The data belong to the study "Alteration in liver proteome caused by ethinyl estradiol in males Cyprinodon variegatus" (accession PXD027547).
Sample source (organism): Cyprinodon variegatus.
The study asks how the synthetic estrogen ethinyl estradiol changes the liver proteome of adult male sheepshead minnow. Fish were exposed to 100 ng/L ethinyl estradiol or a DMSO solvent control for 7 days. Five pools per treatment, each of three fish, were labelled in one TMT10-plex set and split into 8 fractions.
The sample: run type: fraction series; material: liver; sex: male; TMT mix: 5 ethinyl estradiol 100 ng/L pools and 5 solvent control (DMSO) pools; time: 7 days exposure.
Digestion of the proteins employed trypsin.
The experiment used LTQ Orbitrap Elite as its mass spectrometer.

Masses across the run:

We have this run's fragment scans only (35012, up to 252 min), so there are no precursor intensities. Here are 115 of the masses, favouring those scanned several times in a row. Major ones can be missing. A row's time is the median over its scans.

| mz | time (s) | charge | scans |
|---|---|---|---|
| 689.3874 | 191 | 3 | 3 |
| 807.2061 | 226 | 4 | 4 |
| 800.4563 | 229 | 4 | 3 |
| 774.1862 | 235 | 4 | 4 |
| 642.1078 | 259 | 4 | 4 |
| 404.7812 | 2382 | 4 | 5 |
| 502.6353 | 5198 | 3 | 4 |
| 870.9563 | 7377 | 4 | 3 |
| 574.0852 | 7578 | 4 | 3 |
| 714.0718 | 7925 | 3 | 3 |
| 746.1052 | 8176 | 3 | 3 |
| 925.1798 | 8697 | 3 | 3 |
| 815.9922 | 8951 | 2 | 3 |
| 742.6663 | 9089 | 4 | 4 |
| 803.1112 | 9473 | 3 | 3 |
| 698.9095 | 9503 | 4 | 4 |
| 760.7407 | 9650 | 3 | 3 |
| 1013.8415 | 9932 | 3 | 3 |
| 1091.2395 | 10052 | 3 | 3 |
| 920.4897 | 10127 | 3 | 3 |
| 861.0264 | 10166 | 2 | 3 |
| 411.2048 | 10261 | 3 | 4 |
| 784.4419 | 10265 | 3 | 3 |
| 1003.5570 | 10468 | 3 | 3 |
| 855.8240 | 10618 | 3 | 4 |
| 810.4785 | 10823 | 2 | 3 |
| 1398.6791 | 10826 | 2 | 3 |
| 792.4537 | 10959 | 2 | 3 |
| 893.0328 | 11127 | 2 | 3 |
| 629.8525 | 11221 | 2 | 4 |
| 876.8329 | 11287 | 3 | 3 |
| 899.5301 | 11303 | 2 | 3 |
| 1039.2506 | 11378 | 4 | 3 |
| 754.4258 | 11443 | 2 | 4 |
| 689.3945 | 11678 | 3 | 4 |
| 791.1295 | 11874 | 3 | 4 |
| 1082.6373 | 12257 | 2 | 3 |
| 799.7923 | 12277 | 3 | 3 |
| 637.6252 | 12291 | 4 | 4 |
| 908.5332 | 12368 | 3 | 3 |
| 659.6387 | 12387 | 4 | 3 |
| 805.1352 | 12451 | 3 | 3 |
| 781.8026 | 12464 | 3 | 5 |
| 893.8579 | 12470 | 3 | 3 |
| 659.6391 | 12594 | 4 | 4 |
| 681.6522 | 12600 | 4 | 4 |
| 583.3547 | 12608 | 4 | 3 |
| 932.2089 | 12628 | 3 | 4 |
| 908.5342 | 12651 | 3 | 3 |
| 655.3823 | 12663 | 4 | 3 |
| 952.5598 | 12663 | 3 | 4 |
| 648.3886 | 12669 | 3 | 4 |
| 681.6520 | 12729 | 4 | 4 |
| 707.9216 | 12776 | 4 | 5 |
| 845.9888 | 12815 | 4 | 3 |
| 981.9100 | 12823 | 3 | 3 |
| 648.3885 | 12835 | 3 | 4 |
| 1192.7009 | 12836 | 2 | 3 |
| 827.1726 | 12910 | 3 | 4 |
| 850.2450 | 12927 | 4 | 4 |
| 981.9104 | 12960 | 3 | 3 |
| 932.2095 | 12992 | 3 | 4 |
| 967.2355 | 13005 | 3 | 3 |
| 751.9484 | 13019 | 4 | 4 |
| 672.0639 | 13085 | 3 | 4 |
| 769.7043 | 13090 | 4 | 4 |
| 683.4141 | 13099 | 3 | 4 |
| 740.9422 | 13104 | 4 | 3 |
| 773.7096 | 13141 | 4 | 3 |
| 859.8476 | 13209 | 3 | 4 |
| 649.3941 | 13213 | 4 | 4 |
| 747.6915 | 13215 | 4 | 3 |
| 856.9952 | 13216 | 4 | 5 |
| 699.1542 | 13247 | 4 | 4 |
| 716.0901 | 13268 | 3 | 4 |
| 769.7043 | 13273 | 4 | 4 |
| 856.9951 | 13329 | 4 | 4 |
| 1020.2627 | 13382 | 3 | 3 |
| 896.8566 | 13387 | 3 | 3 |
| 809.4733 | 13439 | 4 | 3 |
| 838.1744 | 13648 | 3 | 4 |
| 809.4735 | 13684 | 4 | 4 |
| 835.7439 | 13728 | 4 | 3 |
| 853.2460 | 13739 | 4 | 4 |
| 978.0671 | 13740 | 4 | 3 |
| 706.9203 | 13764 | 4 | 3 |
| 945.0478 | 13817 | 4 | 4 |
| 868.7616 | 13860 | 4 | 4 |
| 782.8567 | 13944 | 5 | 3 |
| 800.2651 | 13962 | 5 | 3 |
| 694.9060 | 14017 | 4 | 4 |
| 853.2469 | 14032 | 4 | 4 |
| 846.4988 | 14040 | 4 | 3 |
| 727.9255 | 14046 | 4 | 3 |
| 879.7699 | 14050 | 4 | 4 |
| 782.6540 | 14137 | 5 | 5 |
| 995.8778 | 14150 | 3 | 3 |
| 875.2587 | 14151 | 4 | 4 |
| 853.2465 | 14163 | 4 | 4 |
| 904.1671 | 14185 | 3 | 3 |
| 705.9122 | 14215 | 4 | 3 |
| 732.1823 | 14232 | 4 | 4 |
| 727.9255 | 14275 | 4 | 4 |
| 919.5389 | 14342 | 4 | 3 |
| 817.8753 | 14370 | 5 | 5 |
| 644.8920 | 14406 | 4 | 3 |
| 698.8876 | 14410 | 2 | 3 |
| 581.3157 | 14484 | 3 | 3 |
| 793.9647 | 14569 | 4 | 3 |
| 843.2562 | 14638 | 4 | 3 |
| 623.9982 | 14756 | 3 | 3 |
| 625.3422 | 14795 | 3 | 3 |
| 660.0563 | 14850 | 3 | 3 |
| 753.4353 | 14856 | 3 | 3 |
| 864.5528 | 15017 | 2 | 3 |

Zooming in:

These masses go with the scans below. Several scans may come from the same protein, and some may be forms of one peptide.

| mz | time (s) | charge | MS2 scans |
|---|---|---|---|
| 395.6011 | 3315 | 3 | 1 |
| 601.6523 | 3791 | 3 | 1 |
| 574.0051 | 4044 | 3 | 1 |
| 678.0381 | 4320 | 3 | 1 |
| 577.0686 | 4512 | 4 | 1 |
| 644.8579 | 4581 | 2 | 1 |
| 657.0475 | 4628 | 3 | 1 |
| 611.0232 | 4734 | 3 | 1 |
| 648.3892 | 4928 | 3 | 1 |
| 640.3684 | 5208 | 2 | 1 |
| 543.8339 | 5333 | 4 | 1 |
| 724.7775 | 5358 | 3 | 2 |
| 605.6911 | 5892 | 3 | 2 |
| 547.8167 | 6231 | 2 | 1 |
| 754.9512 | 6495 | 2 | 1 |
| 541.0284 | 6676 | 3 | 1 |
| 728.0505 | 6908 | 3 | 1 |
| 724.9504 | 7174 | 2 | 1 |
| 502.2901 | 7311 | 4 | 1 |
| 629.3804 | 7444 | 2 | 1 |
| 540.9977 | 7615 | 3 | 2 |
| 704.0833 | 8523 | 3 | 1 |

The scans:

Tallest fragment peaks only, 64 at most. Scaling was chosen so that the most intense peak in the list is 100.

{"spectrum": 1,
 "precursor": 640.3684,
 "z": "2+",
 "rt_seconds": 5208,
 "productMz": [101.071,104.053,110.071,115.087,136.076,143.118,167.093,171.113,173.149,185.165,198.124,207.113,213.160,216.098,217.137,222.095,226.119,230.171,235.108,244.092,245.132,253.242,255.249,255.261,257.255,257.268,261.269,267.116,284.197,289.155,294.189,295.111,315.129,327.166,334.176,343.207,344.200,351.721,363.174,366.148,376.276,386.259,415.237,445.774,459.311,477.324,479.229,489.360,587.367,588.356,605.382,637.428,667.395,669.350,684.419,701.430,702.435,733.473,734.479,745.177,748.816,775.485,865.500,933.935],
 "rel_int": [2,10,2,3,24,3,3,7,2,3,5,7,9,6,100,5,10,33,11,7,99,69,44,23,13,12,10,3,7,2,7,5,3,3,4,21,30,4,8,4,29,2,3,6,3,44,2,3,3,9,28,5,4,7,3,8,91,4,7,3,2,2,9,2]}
Rank 1: MLVAYPQTK(tmt) 99%
Peak annotations: 217.137 a2; 245.132 b2; 702.435 y4; 477.324 y2; 230.171 whole tag; 344.200 b3; 376.276 y1; 605.382 y3; 136.076 Y immonium; 343.207 y4-NH3 2+; 235.108 internal AY; 104.053 M immonium; 226.119 internal PQ; 588.356 y3-NH3; 213.160 internal LV; 865.500 y5; 207.113 internal AY-CO; 284.197 internal LVA; 171.113 internal VA; 198.124 internal PQ-CO; 351.721 y4 2+; 334.176 internal VAY; 143.118 internal VA-CO; 185.165 internal LV-CO; 415.237 b4; 684.419 y4-H2O; 587.367 y3-H2O; 327.166 internal PQT; 459.311 y2-H2O; 101.071 Q immonium

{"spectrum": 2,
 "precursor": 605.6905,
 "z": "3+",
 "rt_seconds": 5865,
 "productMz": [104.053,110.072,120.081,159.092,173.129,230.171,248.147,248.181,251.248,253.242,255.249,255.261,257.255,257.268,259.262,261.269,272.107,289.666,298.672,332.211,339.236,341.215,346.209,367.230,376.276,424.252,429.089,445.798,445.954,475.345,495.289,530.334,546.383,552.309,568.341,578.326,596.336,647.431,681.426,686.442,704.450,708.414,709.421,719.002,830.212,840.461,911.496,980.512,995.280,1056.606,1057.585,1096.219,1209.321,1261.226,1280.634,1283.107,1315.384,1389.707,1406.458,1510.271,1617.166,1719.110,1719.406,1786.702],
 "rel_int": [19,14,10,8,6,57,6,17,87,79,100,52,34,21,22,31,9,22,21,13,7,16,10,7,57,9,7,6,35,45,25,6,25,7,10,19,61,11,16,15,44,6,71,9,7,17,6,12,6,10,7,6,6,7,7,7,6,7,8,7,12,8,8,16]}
Rank 1: (tmt)-HGATIMASLGTAVK(tmt) 99%
Peak annotations: 709.421 b5; 596.336 b4; 230.171 whole tag; 376.276 y1; 475.345 y2; 704.450 y5; 495.289 b3; 546.383 y3; 289.666 b4-H2O 2+; 298.672 b4 2+; 578.326 b4-H2O; 104.053 M immonium; 840.461 b6; 681.426 a5; 686.442 y5-H2O; 110.072 H immonium; 980.512 b8-H2O; 647.431 y4; 568.341 a4; 346.209 b5-H2O 2+; 424.252 b2; 367.230 b1; 339.236 a1; 248.147 b3 2+; 911.496 b7

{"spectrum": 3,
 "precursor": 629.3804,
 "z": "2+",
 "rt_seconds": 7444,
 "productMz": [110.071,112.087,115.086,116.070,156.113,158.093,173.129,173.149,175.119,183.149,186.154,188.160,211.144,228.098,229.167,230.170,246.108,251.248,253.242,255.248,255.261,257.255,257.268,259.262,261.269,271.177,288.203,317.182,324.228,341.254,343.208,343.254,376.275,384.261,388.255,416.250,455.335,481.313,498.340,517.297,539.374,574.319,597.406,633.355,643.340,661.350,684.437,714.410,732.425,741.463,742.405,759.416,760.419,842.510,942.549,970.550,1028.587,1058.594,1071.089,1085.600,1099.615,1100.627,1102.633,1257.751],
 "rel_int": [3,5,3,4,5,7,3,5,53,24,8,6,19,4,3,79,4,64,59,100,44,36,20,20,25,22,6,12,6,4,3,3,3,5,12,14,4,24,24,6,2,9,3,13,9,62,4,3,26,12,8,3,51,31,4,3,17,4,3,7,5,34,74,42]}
Rank 1: (tmt)-WTGSVPILR 99%
Peak annotations: 230.170 whole tag; 661.350 b4; 175.119 y1; 760.419 b5; 1257.751 parent; 842.510 y8; 732.425 a5; 481.313 y4-NH3; 498.340 y4; 271.177 y2-NH3; 416.250 b1; 633.355 a4; 388.255 a1; 741.463 y7; 574.319 b3; 643.340 b4-H2O; 742.405 b5-H2O; 158.093 y1-NH3; 324.228 internal PIL; 288.203 y2; 517.297 b2; 384.261 y3-NH3; 112.087 R-NH3 immonium; 228.098 internal TGS-H2O; 684.437 y6; 246.108 internal TGS; 970.550 b7; 597.406 y5

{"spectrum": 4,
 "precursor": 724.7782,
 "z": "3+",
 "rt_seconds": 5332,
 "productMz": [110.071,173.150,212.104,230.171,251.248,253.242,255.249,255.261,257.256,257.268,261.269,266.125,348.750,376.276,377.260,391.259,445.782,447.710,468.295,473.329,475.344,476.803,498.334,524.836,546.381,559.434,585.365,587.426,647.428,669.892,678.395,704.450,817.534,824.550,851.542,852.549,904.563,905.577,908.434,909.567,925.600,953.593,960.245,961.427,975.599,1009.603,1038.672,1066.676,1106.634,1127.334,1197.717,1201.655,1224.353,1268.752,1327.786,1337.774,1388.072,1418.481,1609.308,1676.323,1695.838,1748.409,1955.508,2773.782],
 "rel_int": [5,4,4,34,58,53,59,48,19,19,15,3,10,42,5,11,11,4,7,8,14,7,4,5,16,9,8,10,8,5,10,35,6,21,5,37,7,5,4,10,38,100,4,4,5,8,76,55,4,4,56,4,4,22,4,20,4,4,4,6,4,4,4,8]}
Relative to scan 2, this peptide measures about 357.26 Da heavier. The peaks in common include scan 2's y1, y2, y3, y4 and y5. Moved by the same mass: that scan's b3 to 852.549 (b4 here), b4 to 953.593 (b5 here), b5 to 1066.676 (b6 here), b6 to 1197.717 (b7 here), b7 to 1268.752 (b8 here).
Rank 1: (tmt)-K(tmt)HGATIMASLGTAVK(tmt) 99%
Peak annotations: 953.593 b5; 1197.717 b7; 1066.676 b6; 376.276 y1; 925.600 a5; 852.549 b4; 704.450 y5; 230.171 whole tag; 1268.752 b8; 824.550 a4; 1337.774 b9-H2O; 546.381 y3; 475.344 y2; 391.259 b3 2+; 678.395 b9 2+; 587.426 b1; 559.434 a1; 647.428 y4; 468.295 b5-H2O 2+; 904.563 y7; 817.534 y6; 110.071 H immonium; 524.836 b6-H2O 2+; 975.599 y8; 1106.634 y9; 266.125 internal HGA

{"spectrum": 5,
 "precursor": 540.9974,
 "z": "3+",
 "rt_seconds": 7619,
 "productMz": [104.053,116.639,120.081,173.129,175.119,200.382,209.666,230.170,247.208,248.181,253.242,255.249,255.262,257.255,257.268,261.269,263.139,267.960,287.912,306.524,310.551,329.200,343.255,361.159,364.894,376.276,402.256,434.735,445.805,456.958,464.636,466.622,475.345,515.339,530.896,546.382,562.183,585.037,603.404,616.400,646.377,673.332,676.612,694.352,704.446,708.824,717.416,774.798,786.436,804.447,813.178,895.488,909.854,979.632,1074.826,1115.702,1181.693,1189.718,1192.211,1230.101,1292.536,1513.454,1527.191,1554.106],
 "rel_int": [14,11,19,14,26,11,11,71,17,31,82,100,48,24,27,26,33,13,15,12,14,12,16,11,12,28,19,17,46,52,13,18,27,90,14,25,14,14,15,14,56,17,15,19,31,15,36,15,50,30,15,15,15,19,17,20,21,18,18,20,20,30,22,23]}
Relative to scan 2, the neutral mass is about 194.08 Da lighter. Shared peaks include that scan's y1, y2, y3 and y5. Shifted by that mass: scan 2's b4 to 402.256 (b2 here), b5 to 515.339 (b3 here), b6 to 646.377 (b4 here), b7 to 717.416 (b5 here).
Rank 1: (tmt)-ATIMASLGTAVK(tmt) 99%
Peak annotations: 515.339 b3; 230.170 whole tag; 646.377 b4; 786.436 b6-H2O; 717.416 b5; 704.446 y5; 804.447 b6; 376.276 y1; 475.345 y2; 546.382 y3; 402.256 b2; 104.053 M immonium

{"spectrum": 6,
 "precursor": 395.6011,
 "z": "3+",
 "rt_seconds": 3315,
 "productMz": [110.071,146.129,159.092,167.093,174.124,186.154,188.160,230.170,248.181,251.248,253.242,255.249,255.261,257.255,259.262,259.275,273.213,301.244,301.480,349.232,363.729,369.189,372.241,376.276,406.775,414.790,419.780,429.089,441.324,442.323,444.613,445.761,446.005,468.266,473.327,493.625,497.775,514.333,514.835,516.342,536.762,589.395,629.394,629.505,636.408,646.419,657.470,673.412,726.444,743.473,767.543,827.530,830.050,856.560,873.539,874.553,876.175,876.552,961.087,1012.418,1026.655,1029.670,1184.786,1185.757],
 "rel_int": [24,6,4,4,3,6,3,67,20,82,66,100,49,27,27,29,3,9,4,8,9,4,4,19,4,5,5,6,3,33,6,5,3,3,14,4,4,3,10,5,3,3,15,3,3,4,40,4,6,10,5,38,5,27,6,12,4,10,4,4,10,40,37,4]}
Rank 1: (tmt)-VLPGGRK(tmt) 85%
Peak annotations: 230.170 whole tag; 1184.786 parent; 442.323 b2; 856.560 y6; 376.276 y1; 629.394 y4-NH3; 743.473 y5; 301.244 a1; 363.729 y5-NH3 2+; 726.444 y5-NH3; 646.419 y4; 372.241 y5 2+; 589.395 y3

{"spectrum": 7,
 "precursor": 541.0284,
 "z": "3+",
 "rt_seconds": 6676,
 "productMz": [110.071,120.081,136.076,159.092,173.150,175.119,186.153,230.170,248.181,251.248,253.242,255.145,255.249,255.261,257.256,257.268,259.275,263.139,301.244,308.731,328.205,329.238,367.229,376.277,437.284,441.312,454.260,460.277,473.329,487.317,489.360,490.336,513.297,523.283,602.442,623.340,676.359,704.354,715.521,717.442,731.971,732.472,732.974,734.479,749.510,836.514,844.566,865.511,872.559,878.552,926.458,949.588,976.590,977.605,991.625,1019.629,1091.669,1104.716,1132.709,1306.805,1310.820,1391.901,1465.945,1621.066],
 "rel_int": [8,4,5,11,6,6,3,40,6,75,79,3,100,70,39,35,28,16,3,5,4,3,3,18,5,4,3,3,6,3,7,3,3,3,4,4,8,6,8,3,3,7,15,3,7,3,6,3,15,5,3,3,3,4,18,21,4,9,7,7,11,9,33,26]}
Rank 1: (tmt)-GK(tmt)VEFLLK(tmt) 90%
Peak annotations: 230.170 whole tag; 1621.066 parent; 1019.629 b5; 991.625 a5; 376.277 y1; 872.559 b4; 1104.716 a6; 715.521 a3; 749.510 y4; 489.360 y2; 1132.709 b6; 844.566 a4; 878.552 y5; 602.442 y3; 120.081 F immonium

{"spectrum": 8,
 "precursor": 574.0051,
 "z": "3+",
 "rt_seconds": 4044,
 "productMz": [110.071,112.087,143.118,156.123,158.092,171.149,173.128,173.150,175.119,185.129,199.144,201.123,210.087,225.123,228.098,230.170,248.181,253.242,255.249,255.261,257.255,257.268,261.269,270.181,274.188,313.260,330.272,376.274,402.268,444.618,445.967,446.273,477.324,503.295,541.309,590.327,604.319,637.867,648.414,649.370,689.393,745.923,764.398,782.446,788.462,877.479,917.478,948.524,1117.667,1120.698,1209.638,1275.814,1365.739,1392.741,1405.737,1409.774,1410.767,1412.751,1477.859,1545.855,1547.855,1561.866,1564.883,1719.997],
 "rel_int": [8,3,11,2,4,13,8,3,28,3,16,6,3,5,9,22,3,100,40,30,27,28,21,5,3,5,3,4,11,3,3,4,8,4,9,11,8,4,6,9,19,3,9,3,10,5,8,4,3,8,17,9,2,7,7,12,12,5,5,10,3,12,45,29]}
Rank 1: (ac)-SLSDK(tmt)DK(tmt)ATVR 90%
Peak annotations: 1719.997 parent; 175.119 y1; 230.170 whole tag; 402.268 y5 2+; 1275.814 y7; 917.478 b6; 225.123 b2-H2O; 446.273 y4; 158.092 y1-NH3; 637.867 b7 2+; 274.188 y2; 112.087 R-NH3 immonium

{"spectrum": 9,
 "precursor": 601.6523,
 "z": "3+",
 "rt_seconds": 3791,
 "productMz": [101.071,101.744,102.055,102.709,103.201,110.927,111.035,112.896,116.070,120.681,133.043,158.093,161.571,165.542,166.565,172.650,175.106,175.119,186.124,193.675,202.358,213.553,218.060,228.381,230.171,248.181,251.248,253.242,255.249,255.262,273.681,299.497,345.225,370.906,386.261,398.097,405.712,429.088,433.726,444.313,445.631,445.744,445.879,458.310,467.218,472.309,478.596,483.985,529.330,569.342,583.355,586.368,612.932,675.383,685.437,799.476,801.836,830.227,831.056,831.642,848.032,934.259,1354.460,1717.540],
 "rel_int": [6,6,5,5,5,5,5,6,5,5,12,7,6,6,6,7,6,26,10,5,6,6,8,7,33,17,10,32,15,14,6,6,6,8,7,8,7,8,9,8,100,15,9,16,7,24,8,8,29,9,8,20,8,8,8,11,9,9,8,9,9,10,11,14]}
Rank 1: NK(tmt)GC(cam)EDANVQLAVR 99%
Peak annotations: 230.171 whole tag; 529.330 b3; 175.119 y1; 472.309 b2; 586.368 y5; 458.310 y4; 133.043 C(cam) immonium; 799.476 y7; 569.342 y5-NH3; 685.437 y6; 444.313 a2; 467.218 b6 2+; 158.093 y1-NH3; 345.225 y3; 101.071 Q immonium; 102.055 E immonium

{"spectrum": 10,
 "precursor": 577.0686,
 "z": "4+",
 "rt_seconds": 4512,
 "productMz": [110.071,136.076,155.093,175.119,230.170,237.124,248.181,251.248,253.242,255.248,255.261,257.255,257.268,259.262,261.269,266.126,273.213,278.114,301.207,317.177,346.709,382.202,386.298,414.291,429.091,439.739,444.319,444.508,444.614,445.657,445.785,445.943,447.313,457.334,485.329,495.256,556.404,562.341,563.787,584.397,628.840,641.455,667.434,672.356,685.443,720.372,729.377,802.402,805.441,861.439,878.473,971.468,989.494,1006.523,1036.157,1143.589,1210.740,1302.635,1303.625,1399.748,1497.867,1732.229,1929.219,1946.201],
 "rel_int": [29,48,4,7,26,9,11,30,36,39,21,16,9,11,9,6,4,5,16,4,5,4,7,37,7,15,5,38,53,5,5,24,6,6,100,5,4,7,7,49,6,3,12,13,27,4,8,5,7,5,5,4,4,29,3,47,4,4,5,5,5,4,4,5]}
Rank 1: (tmt)-AIAVTYNSLHQGEC(cam)K(tmt)R 99%
Peak annotations: 485.329 b3; 584.397 b4; 136.076 Y immonium; 1143.589 y7; 414.291 b2; 1006.523 y6; 110.071 H immonium; 685.443 b5; 230.170 whole tag; 301.207 b1; 439.739 y5 2+; 672.356 y9 2+; 667.434 b5-H2O; 729.377 y10 2+; 386.298 a2; 563.787 y7-NH3 2+; 175.119 y1; 266.126 internal HQ; 457.334 a3; 628.840 y8 2+; 878.473 y5; 861.439 y12 2+; 278.114 internal YN; 346.709 y3 2+; 802.402 y11-NH3 2+; 495.256 y6-NH3 2+; 556.404 a4; 273.213 a1; 720.372 y10-H2O 2+

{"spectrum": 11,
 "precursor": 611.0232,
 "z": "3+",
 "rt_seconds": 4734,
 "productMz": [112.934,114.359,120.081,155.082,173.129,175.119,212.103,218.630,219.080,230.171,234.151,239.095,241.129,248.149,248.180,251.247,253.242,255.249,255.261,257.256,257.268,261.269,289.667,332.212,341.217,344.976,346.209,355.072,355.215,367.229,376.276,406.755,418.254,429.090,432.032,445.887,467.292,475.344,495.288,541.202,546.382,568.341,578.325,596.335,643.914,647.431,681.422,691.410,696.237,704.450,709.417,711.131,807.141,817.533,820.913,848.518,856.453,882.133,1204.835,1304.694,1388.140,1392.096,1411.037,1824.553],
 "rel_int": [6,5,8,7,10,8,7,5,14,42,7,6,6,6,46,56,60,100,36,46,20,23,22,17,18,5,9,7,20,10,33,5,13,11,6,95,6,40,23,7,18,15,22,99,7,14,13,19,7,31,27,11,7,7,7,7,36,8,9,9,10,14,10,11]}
Compared with scan 2, this peptide measures about 16.00 Da heavier. Recurring here: that scan's b3 2+, b4, b5, y1, y2, y3, y4 and y5. Moved by the same mass: that scan's b6 to 856.453.
Rank 1: (tmt)-HGATIM(ox)ASLGTAVK(tmt) 99%
Peak annotations: 596.335 b4; 230.171 whole tag; 475.344 y2; 856.453 b6; 376.276 y1; 704.450 y5; 709.417 b5; 495.288 b3; 578.325 b4-H2O; 289.667 b4-H2O 2+; 355.215 b5 2+; 691.410 b5-H2O; 546.382 y3; 568.341 a4; 647.431 y4; 681.422 a5; 367.229 b1; 346.209 b5-H2O 2+; 817.533 y6; 467.292 a3; 248.149 b3 2+

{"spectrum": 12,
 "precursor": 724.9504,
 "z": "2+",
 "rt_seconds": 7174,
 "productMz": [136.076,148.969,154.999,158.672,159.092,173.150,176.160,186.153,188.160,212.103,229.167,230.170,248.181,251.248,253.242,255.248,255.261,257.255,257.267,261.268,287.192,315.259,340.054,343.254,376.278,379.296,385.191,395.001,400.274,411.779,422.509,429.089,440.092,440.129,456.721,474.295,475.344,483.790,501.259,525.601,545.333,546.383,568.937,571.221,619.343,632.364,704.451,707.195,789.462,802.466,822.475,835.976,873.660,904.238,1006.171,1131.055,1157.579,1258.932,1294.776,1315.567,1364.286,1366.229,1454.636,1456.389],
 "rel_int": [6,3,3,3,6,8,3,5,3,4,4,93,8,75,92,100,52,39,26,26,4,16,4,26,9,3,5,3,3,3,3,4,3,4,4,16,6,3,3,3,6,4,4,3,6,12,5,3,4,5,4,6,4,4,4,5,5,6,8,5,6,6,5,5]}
Compared with scan 5, this peptide measures about 172.08 Da lighter. The peaks in common include that scan's y1, y2, y3 and y5. Shifted by that mass: that scan's b3 to 343.254 (b1 here), b4 to 474.295 (b2 here), b5 to 545.333 (b3 here), b6 to 632.364 (b4 here).
Rank 1: (tmt)-IMASLGTAVK(tmt) 90%
Peak annotations: 230.170 whole tag; 343.254 b1; 474.295 b2; 315.259 a1; 632.364 b4; 376.278 y1; 475.344 y2; 545.333 b3; 802.466 b6; 704.451 y5; 546.383 y3

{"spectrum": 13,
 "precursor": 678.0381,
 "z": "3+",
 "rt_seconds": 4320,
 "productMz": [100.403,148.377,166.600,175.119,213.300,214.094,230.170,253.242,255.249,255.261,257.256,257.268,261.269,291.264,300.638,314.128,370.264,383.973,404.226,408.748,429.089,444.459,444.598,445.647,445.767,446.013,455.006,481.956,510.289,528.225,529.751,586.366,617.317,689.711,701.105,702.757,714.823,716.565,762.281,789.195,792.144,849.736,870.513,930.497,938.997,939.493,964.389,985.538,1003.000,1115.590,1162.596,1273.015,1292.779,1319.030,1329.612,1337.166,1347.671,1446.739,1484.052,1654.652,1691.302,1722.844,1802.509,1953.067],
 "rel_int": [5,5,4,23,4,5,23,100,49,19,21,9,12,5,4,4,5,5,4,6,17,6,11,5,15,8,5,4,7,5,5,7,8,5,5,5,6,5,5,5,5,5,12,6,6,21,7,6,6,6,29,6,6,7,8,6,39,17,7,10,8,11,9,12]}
Rank 1: (tmt)-NK(tmt)GC(cam)EDANVQLAVR 90%
Peak annotations: 1347.671 b8; 1162.596 b6; 230.170 whole tag; 175.119 y1; 1446.739 b9; 870.513 y8; 617.317 b7 2+; 586.366 y5; 985.538 y9

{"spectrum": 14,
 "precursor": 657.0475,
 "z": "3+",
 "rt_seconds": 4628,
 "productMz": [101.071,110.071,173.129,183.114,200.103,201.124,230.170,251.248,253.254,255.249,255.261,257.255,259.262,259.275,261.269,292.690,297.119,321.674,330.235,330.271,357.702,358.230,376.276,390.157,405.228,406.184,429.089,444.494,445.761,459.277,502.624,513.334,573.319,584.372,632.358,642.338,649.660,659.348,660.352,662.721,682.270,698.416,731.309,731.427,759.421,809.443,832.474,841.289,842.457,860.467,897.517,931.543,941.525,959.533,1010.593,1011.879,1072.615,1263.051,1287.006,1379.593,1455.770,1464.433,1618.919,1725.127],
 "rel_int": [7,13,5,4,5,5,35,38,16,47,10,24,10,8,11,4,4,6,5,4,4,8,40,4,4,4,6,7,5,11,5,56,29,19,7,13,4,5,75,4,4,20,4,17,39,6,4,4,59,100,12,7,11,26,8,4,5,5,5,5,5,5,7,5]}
Rank 1: (tmt)-QTNSVTVLAQNAHK(tmt) 99%
Peak annotations: 860.467 b6; 660.352 b4; 842.457 b6-H2O; 513.334 y2; 376.276 y1; 759.421 b5; 230.170 whole tag; 573.319 b3; 959.533 b7; 698.416 y4; 584.372 y3; 731.427 a5; 642.338 b4-H2O; 110.071 H immonium; 897.517 y6; 941.525 b7-H2O; 459.277 b2; 358.230 b1; 1010.593 y7; 632.358 a4; 101.071 Q immonium; 931.543 a7; 809.443 y5-NH3; 200.103 internal AQ; 201.124 internal VT; 173.129 internal VT-CO; 330.235 a1; 1072.615 b8; 405.228 y5-NH3 2+; 832.474 a6; 183.114 internal VT-H2O; 292.690 y3 2+

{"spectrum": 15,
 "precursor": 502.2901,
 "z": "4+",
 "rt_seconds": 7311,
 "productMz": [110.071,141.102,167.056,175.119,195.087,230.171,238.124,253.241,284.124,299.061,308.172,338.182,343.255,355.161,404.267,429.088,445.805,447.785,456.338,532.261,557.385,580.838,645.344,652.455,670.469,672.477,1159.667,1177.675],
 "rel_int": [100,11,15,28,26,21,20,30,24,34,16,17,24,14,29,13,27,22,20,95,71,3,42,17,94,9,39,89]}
Rank 1: (tmt)-LLTLHSPADAIIGHYR 99%
Peak annotations: 110.071 H immonium; 532.261 y4; 670.469 b4; 1177.675 b9; 557.385 b3; 645.344 y5; 1159.667 b9-H2O; 404.267 b5 2+; 175.119 y1; 195.087 internal GH; 284.124 internal PAD; 343.255 b1; 447.785 b6 2+; 230.171 whole tag; 456.338 b2; 238.124 y3 2+; 652.455 b4-H2O; 338.182 y2; 308.172 internal IGH; 355.161 internal PADA

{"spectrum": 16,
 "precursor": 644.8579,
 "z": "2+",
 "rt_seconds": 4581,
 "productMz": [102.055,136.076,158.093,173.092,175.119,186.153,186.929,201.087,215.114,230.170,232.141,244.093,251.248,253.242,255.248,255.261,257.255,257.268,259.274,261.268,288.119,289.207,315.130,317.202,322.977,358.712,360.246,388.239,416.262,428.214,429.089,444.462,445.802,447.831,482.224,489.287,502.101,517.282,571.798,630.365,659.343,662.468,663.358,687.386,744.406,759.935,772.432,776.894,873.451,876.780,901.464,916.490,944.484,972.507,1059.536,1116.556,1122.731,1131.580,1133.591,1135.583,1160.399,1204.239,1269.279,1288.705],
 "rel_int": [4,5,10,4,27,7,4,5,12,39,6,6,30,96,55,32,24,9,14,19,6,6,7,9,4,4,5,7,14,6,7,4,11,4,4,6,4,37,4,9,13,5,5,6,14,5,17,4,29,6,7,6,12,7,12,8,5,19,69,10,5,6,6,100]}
Rank 1: (tmt)-SAEIGGEALGR 99%
Peak annotations: 1288.705 parent; 230.170 whole tag; 517.282 b3; 873.451 b7; 175.119 y1; 772.432 y8; 744.406 b6; 416.262 y4; 659.343 y7; 944.484 b8; 215.114 y2-NH3; 158.093 y1-NH3; 630.365 b4; 317.202 b1; 315.130 internal GGEA; 388.239 b2; 901.464 y9; 972.507 y10; 232.141 y2; 916.490 a8; 289.207 a1; 244.093 internal GGE; 687.386 b5; 489.287 a3; 360.246 a2; 102.055 E immonium

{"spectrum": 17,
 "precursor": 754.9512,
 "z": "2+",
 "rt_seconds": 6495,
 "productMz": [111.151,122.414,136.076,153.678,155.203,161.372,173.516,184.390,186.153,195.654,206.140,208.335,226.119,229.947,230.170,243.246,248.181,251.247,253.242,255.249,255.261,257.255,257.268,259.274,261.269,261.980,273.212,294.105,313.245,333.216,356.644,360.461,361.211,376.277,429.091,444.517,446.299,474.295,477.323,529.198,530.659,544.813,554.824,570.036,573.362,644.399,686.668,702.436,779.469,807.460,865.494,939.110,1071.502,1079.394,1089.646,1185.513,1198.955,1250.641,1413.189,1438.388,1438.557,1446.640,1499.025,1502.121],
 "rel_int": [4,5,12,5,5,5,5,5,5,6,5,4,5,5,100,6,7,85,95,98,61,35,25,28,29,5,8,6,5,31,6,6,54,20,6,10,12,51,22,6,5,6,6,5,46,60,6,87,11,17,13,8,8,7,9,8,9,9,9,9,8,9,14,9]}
Relative to scan 1, the neutral mass is about 229.17 Da heavier. Recurring here: that scan's y1, y2, y4 and y5. Shifted by that mass: that scan's b2 to 474.295, b3 to 573.362, b4 to 644.399.
Rank 1: (tmt)-MLVAYPQTK(tmt) 99%
Peak annotations: 230.170 whole tag; 702.436 y4; 644.399 b4; 361.211 b1; 474.295 b2; 573.362 b3; 333.216 a1; 477.323 y2; 376.277 y1; 807.460 b5; 865.494 y5; 136.076 Y immonium; 446.299 a2; 779.469 a5

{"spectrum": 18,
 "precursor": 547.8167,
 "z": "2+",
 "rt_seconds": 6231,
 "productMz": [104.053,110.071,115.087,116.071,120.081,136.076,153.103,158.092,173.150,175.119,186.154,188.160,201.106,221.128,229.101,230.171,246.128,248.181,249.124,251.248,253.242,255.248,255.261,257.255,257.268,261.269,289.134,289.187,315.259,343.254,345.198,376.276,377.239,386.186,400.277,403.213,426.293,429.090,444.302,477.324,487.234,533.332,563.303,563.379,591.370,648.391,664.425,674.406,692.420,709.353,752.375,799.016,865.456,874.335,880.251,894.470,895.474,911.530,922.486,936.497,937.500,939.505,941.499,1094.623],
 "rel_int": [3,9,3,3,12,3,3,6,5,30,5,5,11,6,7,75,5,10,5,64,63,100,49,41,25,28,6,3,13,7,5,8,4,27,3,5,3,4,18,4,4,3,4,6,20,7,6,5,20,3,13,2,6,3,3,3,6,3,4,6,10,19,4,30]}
Rank 1: (tmt)-ITFTPMR 60%
Peak annotations: 230.171 whole tag; 1094.623 parent; 175.119 y1; 386.186 y3-NH3; 692.420 b4; 591.370 b3; 444.302 b2; 752.375 y6; 315.259 a1; 120.081 F immonium; 343.254 b1; 289.134 y2-NH3; 664.425 a4; 563.379 a3; 158.092 y1-NH3; 674.406 b4-H2O; 403.213 y3; 487.234 y4-NH3; 426.293 b2-H2O; 104.053 M immonium

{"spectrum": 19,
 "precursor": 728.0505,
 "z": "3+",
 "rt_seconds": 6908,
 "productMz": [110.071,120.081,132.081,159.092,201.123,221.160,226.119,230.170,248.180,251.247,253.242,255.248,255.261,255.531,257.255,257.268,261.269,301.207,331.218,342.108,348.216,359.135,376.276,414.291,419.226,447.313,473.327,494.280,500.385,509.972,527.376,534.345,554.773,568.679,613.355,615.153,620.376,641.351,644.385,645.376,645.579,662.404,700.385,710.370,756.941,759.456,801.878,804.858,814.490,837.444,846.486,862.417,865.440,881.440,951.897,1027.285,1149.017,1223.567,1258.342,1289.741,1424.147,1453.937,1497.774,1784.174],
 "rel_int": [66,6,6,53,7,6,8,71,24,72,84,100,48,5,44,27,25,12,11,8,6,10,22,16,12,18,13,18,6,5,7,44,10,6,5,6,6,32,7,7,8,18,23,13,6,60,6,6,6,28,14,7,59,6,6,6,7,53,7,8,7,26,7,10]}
Rank 1: (tmt)-TYFSHWGDLSPQSAK(tmt) 99%
Peak annotations: 230.170 whole tag; 110.071 H immonium; 759.456 y5; 865.440 b5; 159.092 W immonium; 1223.567 b8; 534.345 y3; 641.351 b3; 837.444 a5; 376.276 y1; 494.280 b2; 662.404 y4; 447.313 y2; 846.486 y6; 710.370 b4-H2O; 331.218 b1; 359.135 internal WGD; 554.773 b7 2+; 645.376 y4-NH3; 120.081 F immonium; 613.355 a3

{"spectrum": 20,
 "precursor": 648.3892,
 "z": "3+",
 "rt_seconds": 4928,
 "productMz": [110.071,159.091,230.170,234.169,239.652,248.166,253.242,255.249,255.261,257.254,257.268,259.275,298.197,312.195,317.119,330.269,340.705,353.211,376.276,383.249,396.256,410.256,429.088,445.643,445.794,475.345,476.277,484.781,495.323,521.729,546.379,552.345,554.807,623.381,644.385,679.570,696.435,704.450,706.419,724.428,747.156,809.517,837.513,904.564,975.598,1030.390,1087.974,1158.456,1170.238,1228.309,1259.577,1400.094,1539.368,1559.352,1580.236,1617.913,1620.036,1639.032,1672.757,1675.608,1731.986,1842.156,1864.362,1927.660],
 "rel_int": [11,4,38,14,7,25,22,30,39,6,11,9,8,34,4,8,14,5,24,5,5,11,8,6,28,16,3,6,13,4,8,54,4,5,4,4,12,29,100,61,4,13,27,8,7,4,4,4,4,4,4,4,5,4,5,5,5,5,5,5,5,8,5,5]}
Relative to scan 4, this peptide measures about 229.17 Da lighter. Recurring here: that scan's y1, y2, y3, y5, y7 and y8. Shifted by that mass: scan 4's b4 to 623.381, b5 to 724.428, b6 to 837.513.
Rank 1: K(tmt)HGATIMASLGTAVK(tmt) 98%
Peak annotations: 706.419 b5-H2O; 724.428 b5; 552.345 b3; 230.170 whole tag; 312.195 b4 2+; 704.450 y5; 837.513 b6; 248.166 b2 2+; 376.276 y1; 475.345 y2; 495.323 b2; 809.517 a6; 696.435 a5; 410.256 b6-H2O 2+; 110.071 H immonium; 546.379 y3; 330.269 a1; 904.564 y7; 975.598 y8; 239.652 b2-NH3 2+; 484.781 b7 2+; 623.381 b4; 554.807 b9-H2O 2+

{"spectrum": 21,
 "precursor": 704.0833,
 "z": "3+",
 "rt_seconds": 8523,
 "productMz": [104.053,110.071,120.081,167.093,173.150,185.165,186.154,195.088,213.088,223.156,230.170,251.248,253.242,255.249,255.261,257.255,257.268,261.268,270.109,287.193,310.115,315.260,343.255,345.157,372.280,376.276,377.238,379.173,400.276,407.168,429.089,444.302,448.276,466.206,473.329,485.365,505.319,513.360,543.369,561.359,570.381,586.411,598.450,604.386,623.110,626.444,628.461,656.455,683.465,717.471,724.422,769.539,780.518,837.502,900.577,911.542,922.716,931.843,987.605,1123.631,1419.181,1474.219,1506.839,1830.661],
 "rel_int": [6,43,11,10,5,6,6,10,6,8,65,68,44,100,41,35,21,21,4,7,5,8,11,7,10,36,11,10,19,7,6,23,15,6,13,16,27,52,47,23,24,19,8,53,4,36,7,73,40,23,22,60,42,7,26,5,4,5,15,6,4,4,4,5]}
Rank 1: (tmt)-LTVLLMSPDGHIVEK(tmt) 99%
Peak annotations: 656.455 b4; 230.170 whole tag; 769.539 b5; 604.386 y3; 543.369 b3; 110.071 H immonium; 376.276 y1; 505.319 y2; 900.577 b6; 717.471 y4; 444.302 b2; 987.605 b7; 343.255 b1; 315.260 a1; 837.502 y5-NH3; 628.461 a4; 407.168 internal PDGH; 1123.631 y8; 104.053 M immonium; 310.115 internal DGH; 270.109 internal PDG

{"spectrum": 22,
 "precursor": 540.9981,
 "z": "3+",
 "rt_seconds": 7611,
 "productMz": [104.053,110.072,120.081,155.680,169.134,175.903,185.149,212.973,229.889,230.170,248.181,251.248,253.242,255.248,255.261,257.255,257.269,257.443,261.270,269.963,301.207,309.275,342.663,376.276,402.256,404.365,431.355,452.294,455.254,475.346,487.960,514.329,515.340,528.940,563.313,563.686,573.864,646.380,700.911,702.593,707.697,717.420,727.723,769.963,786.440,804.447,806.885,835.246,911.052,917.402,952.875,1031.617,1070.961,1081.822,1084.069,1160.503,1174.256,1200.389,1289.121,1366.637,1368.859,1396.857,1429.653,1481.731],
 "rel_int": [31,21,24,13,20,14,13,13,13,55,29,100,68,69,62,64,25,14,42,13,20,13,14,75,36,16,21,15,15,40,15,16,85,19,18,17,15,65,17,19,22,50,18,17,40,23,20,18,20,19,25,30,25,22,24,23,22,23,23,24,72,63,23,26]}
Same precursor as scan 5 and at about the same time. The peaks in common include that scan's b2, b3, b4, b5, b6, y1 and y2.
Rank 1: (tmt)-ATIMASLGTAVK(tmt) 99%
Peak annotations: 515.340 b3; 376.276 y1; 646.380 b4; 230.170 whole tag; 717.420 b5; 475.346 y2; 786.440 b6-H2O; 402.256 b2; 104.053 M immonium; 804.447 b6; 301.207 b1

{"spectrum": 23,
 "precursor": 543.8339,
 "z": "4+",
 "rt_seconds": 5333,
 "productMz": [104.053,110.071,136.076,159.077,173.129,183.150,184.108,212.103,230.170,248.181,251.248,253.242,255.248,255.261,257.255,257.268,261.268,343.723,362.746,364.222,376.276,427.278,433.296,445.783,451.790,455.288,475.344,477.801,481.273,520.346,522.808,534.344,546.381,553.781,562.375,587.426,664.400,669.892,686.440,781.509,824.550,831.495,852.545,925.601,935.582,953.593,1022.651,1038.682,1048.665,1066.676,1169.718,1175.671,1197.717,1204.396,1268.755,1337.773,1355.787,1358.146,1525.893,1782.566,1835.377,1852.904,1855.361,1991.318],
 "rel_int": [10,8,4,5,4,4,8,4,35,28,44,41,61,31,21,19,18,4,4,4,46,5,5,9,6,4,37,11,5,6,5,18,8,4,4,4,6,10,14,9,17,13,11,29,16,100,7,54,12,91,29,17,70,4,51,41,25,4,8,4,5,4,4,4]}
The same neutral mass as scan 4, at another charge and at about the same time. The peaks in common include scan 4's b4, b5, b6, b7, b8, y1, y2 and y3.
Rank 1: (tmt)-K(tmt)HGATIMASLGTAVK(tmt) 99%
Peak annotations: 953.593 b5; 1066.676 b6; 1197.717 b7; 1038.682 a6; 1268.755 b8; 376.276 y1; 1337.773 b9-H2O; 475.344 y2; 230.170 whole tag; 925.601 a5; 1169.718 a7; 1355.787 b9; 824.550 a4; 935.582 b5-H2O; 686.440 y5-H2O; 1048.665 b6-H2O; 852.545 b4; 104.053 M immonium; 781.509 b3; 110.071 H immonium; 1525.893 b11; 546.381 y3; 159.077 internal AS; 587.426 b1; 343.723 y5-H2O 2+; 362.746 b2 2+

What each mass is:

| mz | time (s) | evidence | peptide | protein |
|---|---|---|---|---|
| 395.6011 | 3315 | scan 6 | (tmt)-VLPGGRK(tmt) | protein-glutamine gamma-glutamyltransferase (A0A3Q2CZ39) |
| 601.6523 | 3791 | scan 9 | NK(tmt)GC(cam)EDANVQLAVR | protein-glutamine gamma-glutamyltransferase (A0A3Q2CZ39) |
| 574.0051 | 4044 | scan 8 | (ac)-SLSDK(tmt)DK(tmt)ATVR | Hemoglobin subunit alpha-B-like (A0A3Q2FW46) (or a close relative) |
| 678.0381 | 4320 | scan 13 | (tmt)-NK(tmt)GC(cam)EDANVQLAVR | protein-glutamine gamma-glutamyltransferase (A0A3Q2CZ39) |
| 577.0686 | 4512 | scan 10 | (tmt)-AIAVTYNSLHQGEC(cam)K(tmt)R | protein-glutamine gamma-glutamyltransferase (A0A3Q2CZ39) |
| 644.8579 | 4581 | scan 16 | (tmt)-SAEIGGEALGR | Hemoglobin subunit alpha-B-like (A0A3Q2FW46) (or a close relative) |
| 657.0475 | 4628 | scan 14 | (tmt)-QTNSVTVLAQNAHK(tmt) | protein-glutamine gamma-glutamyltransferase (A0A3Q2CZ39) |
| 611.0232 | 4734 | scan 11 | (tmt)-HGATIM(ox)ASLGTAVK(tmt) | Hemoglobin subunit alpha-B-like (A0A3Q2FW46) (or a close relative) |
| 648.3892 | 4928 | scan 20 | K(tmt)HGATIMASLGTAVK(tmt) | Hemoglobin subunit alpha-B-like (A0A3Q2FW46) (or a close relative) |
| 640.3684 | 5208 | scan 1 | MLVAYPQTK(tmt) | Hemoglobin subunit alpha-B-like (A0A3Q2FW46) (or a close relative) |
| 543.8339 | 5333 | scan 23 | (tmt)-K(tmt)HGATIMASLGTAVK(tmt) | Hemoglobin subunit alpha-B-like (A0A3Q2FW46) (or a close relative) |
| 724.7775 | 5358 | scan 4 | (tmt)-K(tmt)HGATIMASLGTAVK(tmt) | Hemoglobin subunit alpha-B-like (A0A3Q2FW46) (or a close relative) |
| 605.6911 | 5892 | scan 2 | (tmt)-HGATIMASLGTAVK(tmt) | Hemoglobin subunit alpha-B-like (A0A3Q2FW46) (or a close relative) |
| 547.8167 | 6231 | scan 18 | (tmt)-ITFTPMR (uncertain) | protein-glutamine gamma-glutamyltransferase (A0A3Q2CZ39), if the peptide is right |
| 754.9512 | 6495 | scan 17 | (tmt)-MLVAYPQTK(tmt) | Hemoglobin subunit alpha-B-like (A0A3Q2FW46) (or a close relative) |
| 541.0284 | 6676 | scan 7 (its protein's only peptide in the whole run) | (tmt)-GK(tmt)VEFLLK(tmt) | Chromobox protein homolog 1-like (A0A3Q2D1B8) (rests on one peptide) |
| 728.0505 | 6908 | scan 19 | (tmt)-TYFSHWGDLSPQSAK(tmt) | Hemoglobin subunit alpha-B-like (A0A3Q2FW46) (or a close relative) |
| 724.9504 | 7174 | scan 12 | (tmt)-IMASLGTAVK(tmt) | Hemoglobin subunit alpha-B-like (A0A3Q2FW46) (or a close relative) |
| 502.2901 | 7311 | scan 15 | (tmt)-LLTLHSPADAIIGHYR | protein-glutamine gamma-glutamyltransferase (A0A3Q2CZ39) |
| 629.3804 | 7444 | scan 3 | (tmt)-WTGSVPILR | protein-glutamine gamma-glutamyltransferase (A0A3Q2CZ39) |
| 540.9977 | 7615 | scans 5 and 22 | (tmt)-ATIMASLGTAVK(tmt) | Hemoglobin subunit alpha-B-like (A0A3Q2FW46) (or a close relative) |
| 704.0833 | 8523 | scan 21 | (tmt)-LTVLLMSPDGHIVEK(tmt) | protein-glutamine gamma-glutamyltransferase (A0A3Q2CZ39) |

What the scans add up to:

- Scans 1, 2, 4, 5, 8, 11, 12, 16, 17, 19, 20, 22 and 23: 8 peptides of Hemoglobin subunit alpha-B-like (A0A3Q2FW46). These scans cover residues 2-12, 22-56 and 59-73 of its 143 residues.
- Scans 3, 6, 9, 10, 13, 14, 15 and 21: 7 peptides of protein-glutamine gamma-glutamyltransferase (A0A3Q2CZ39). These scans cover residues 94-124, 249-257, 399-405 and 492-535 of its 692 residues. Scan 18 may belong here too.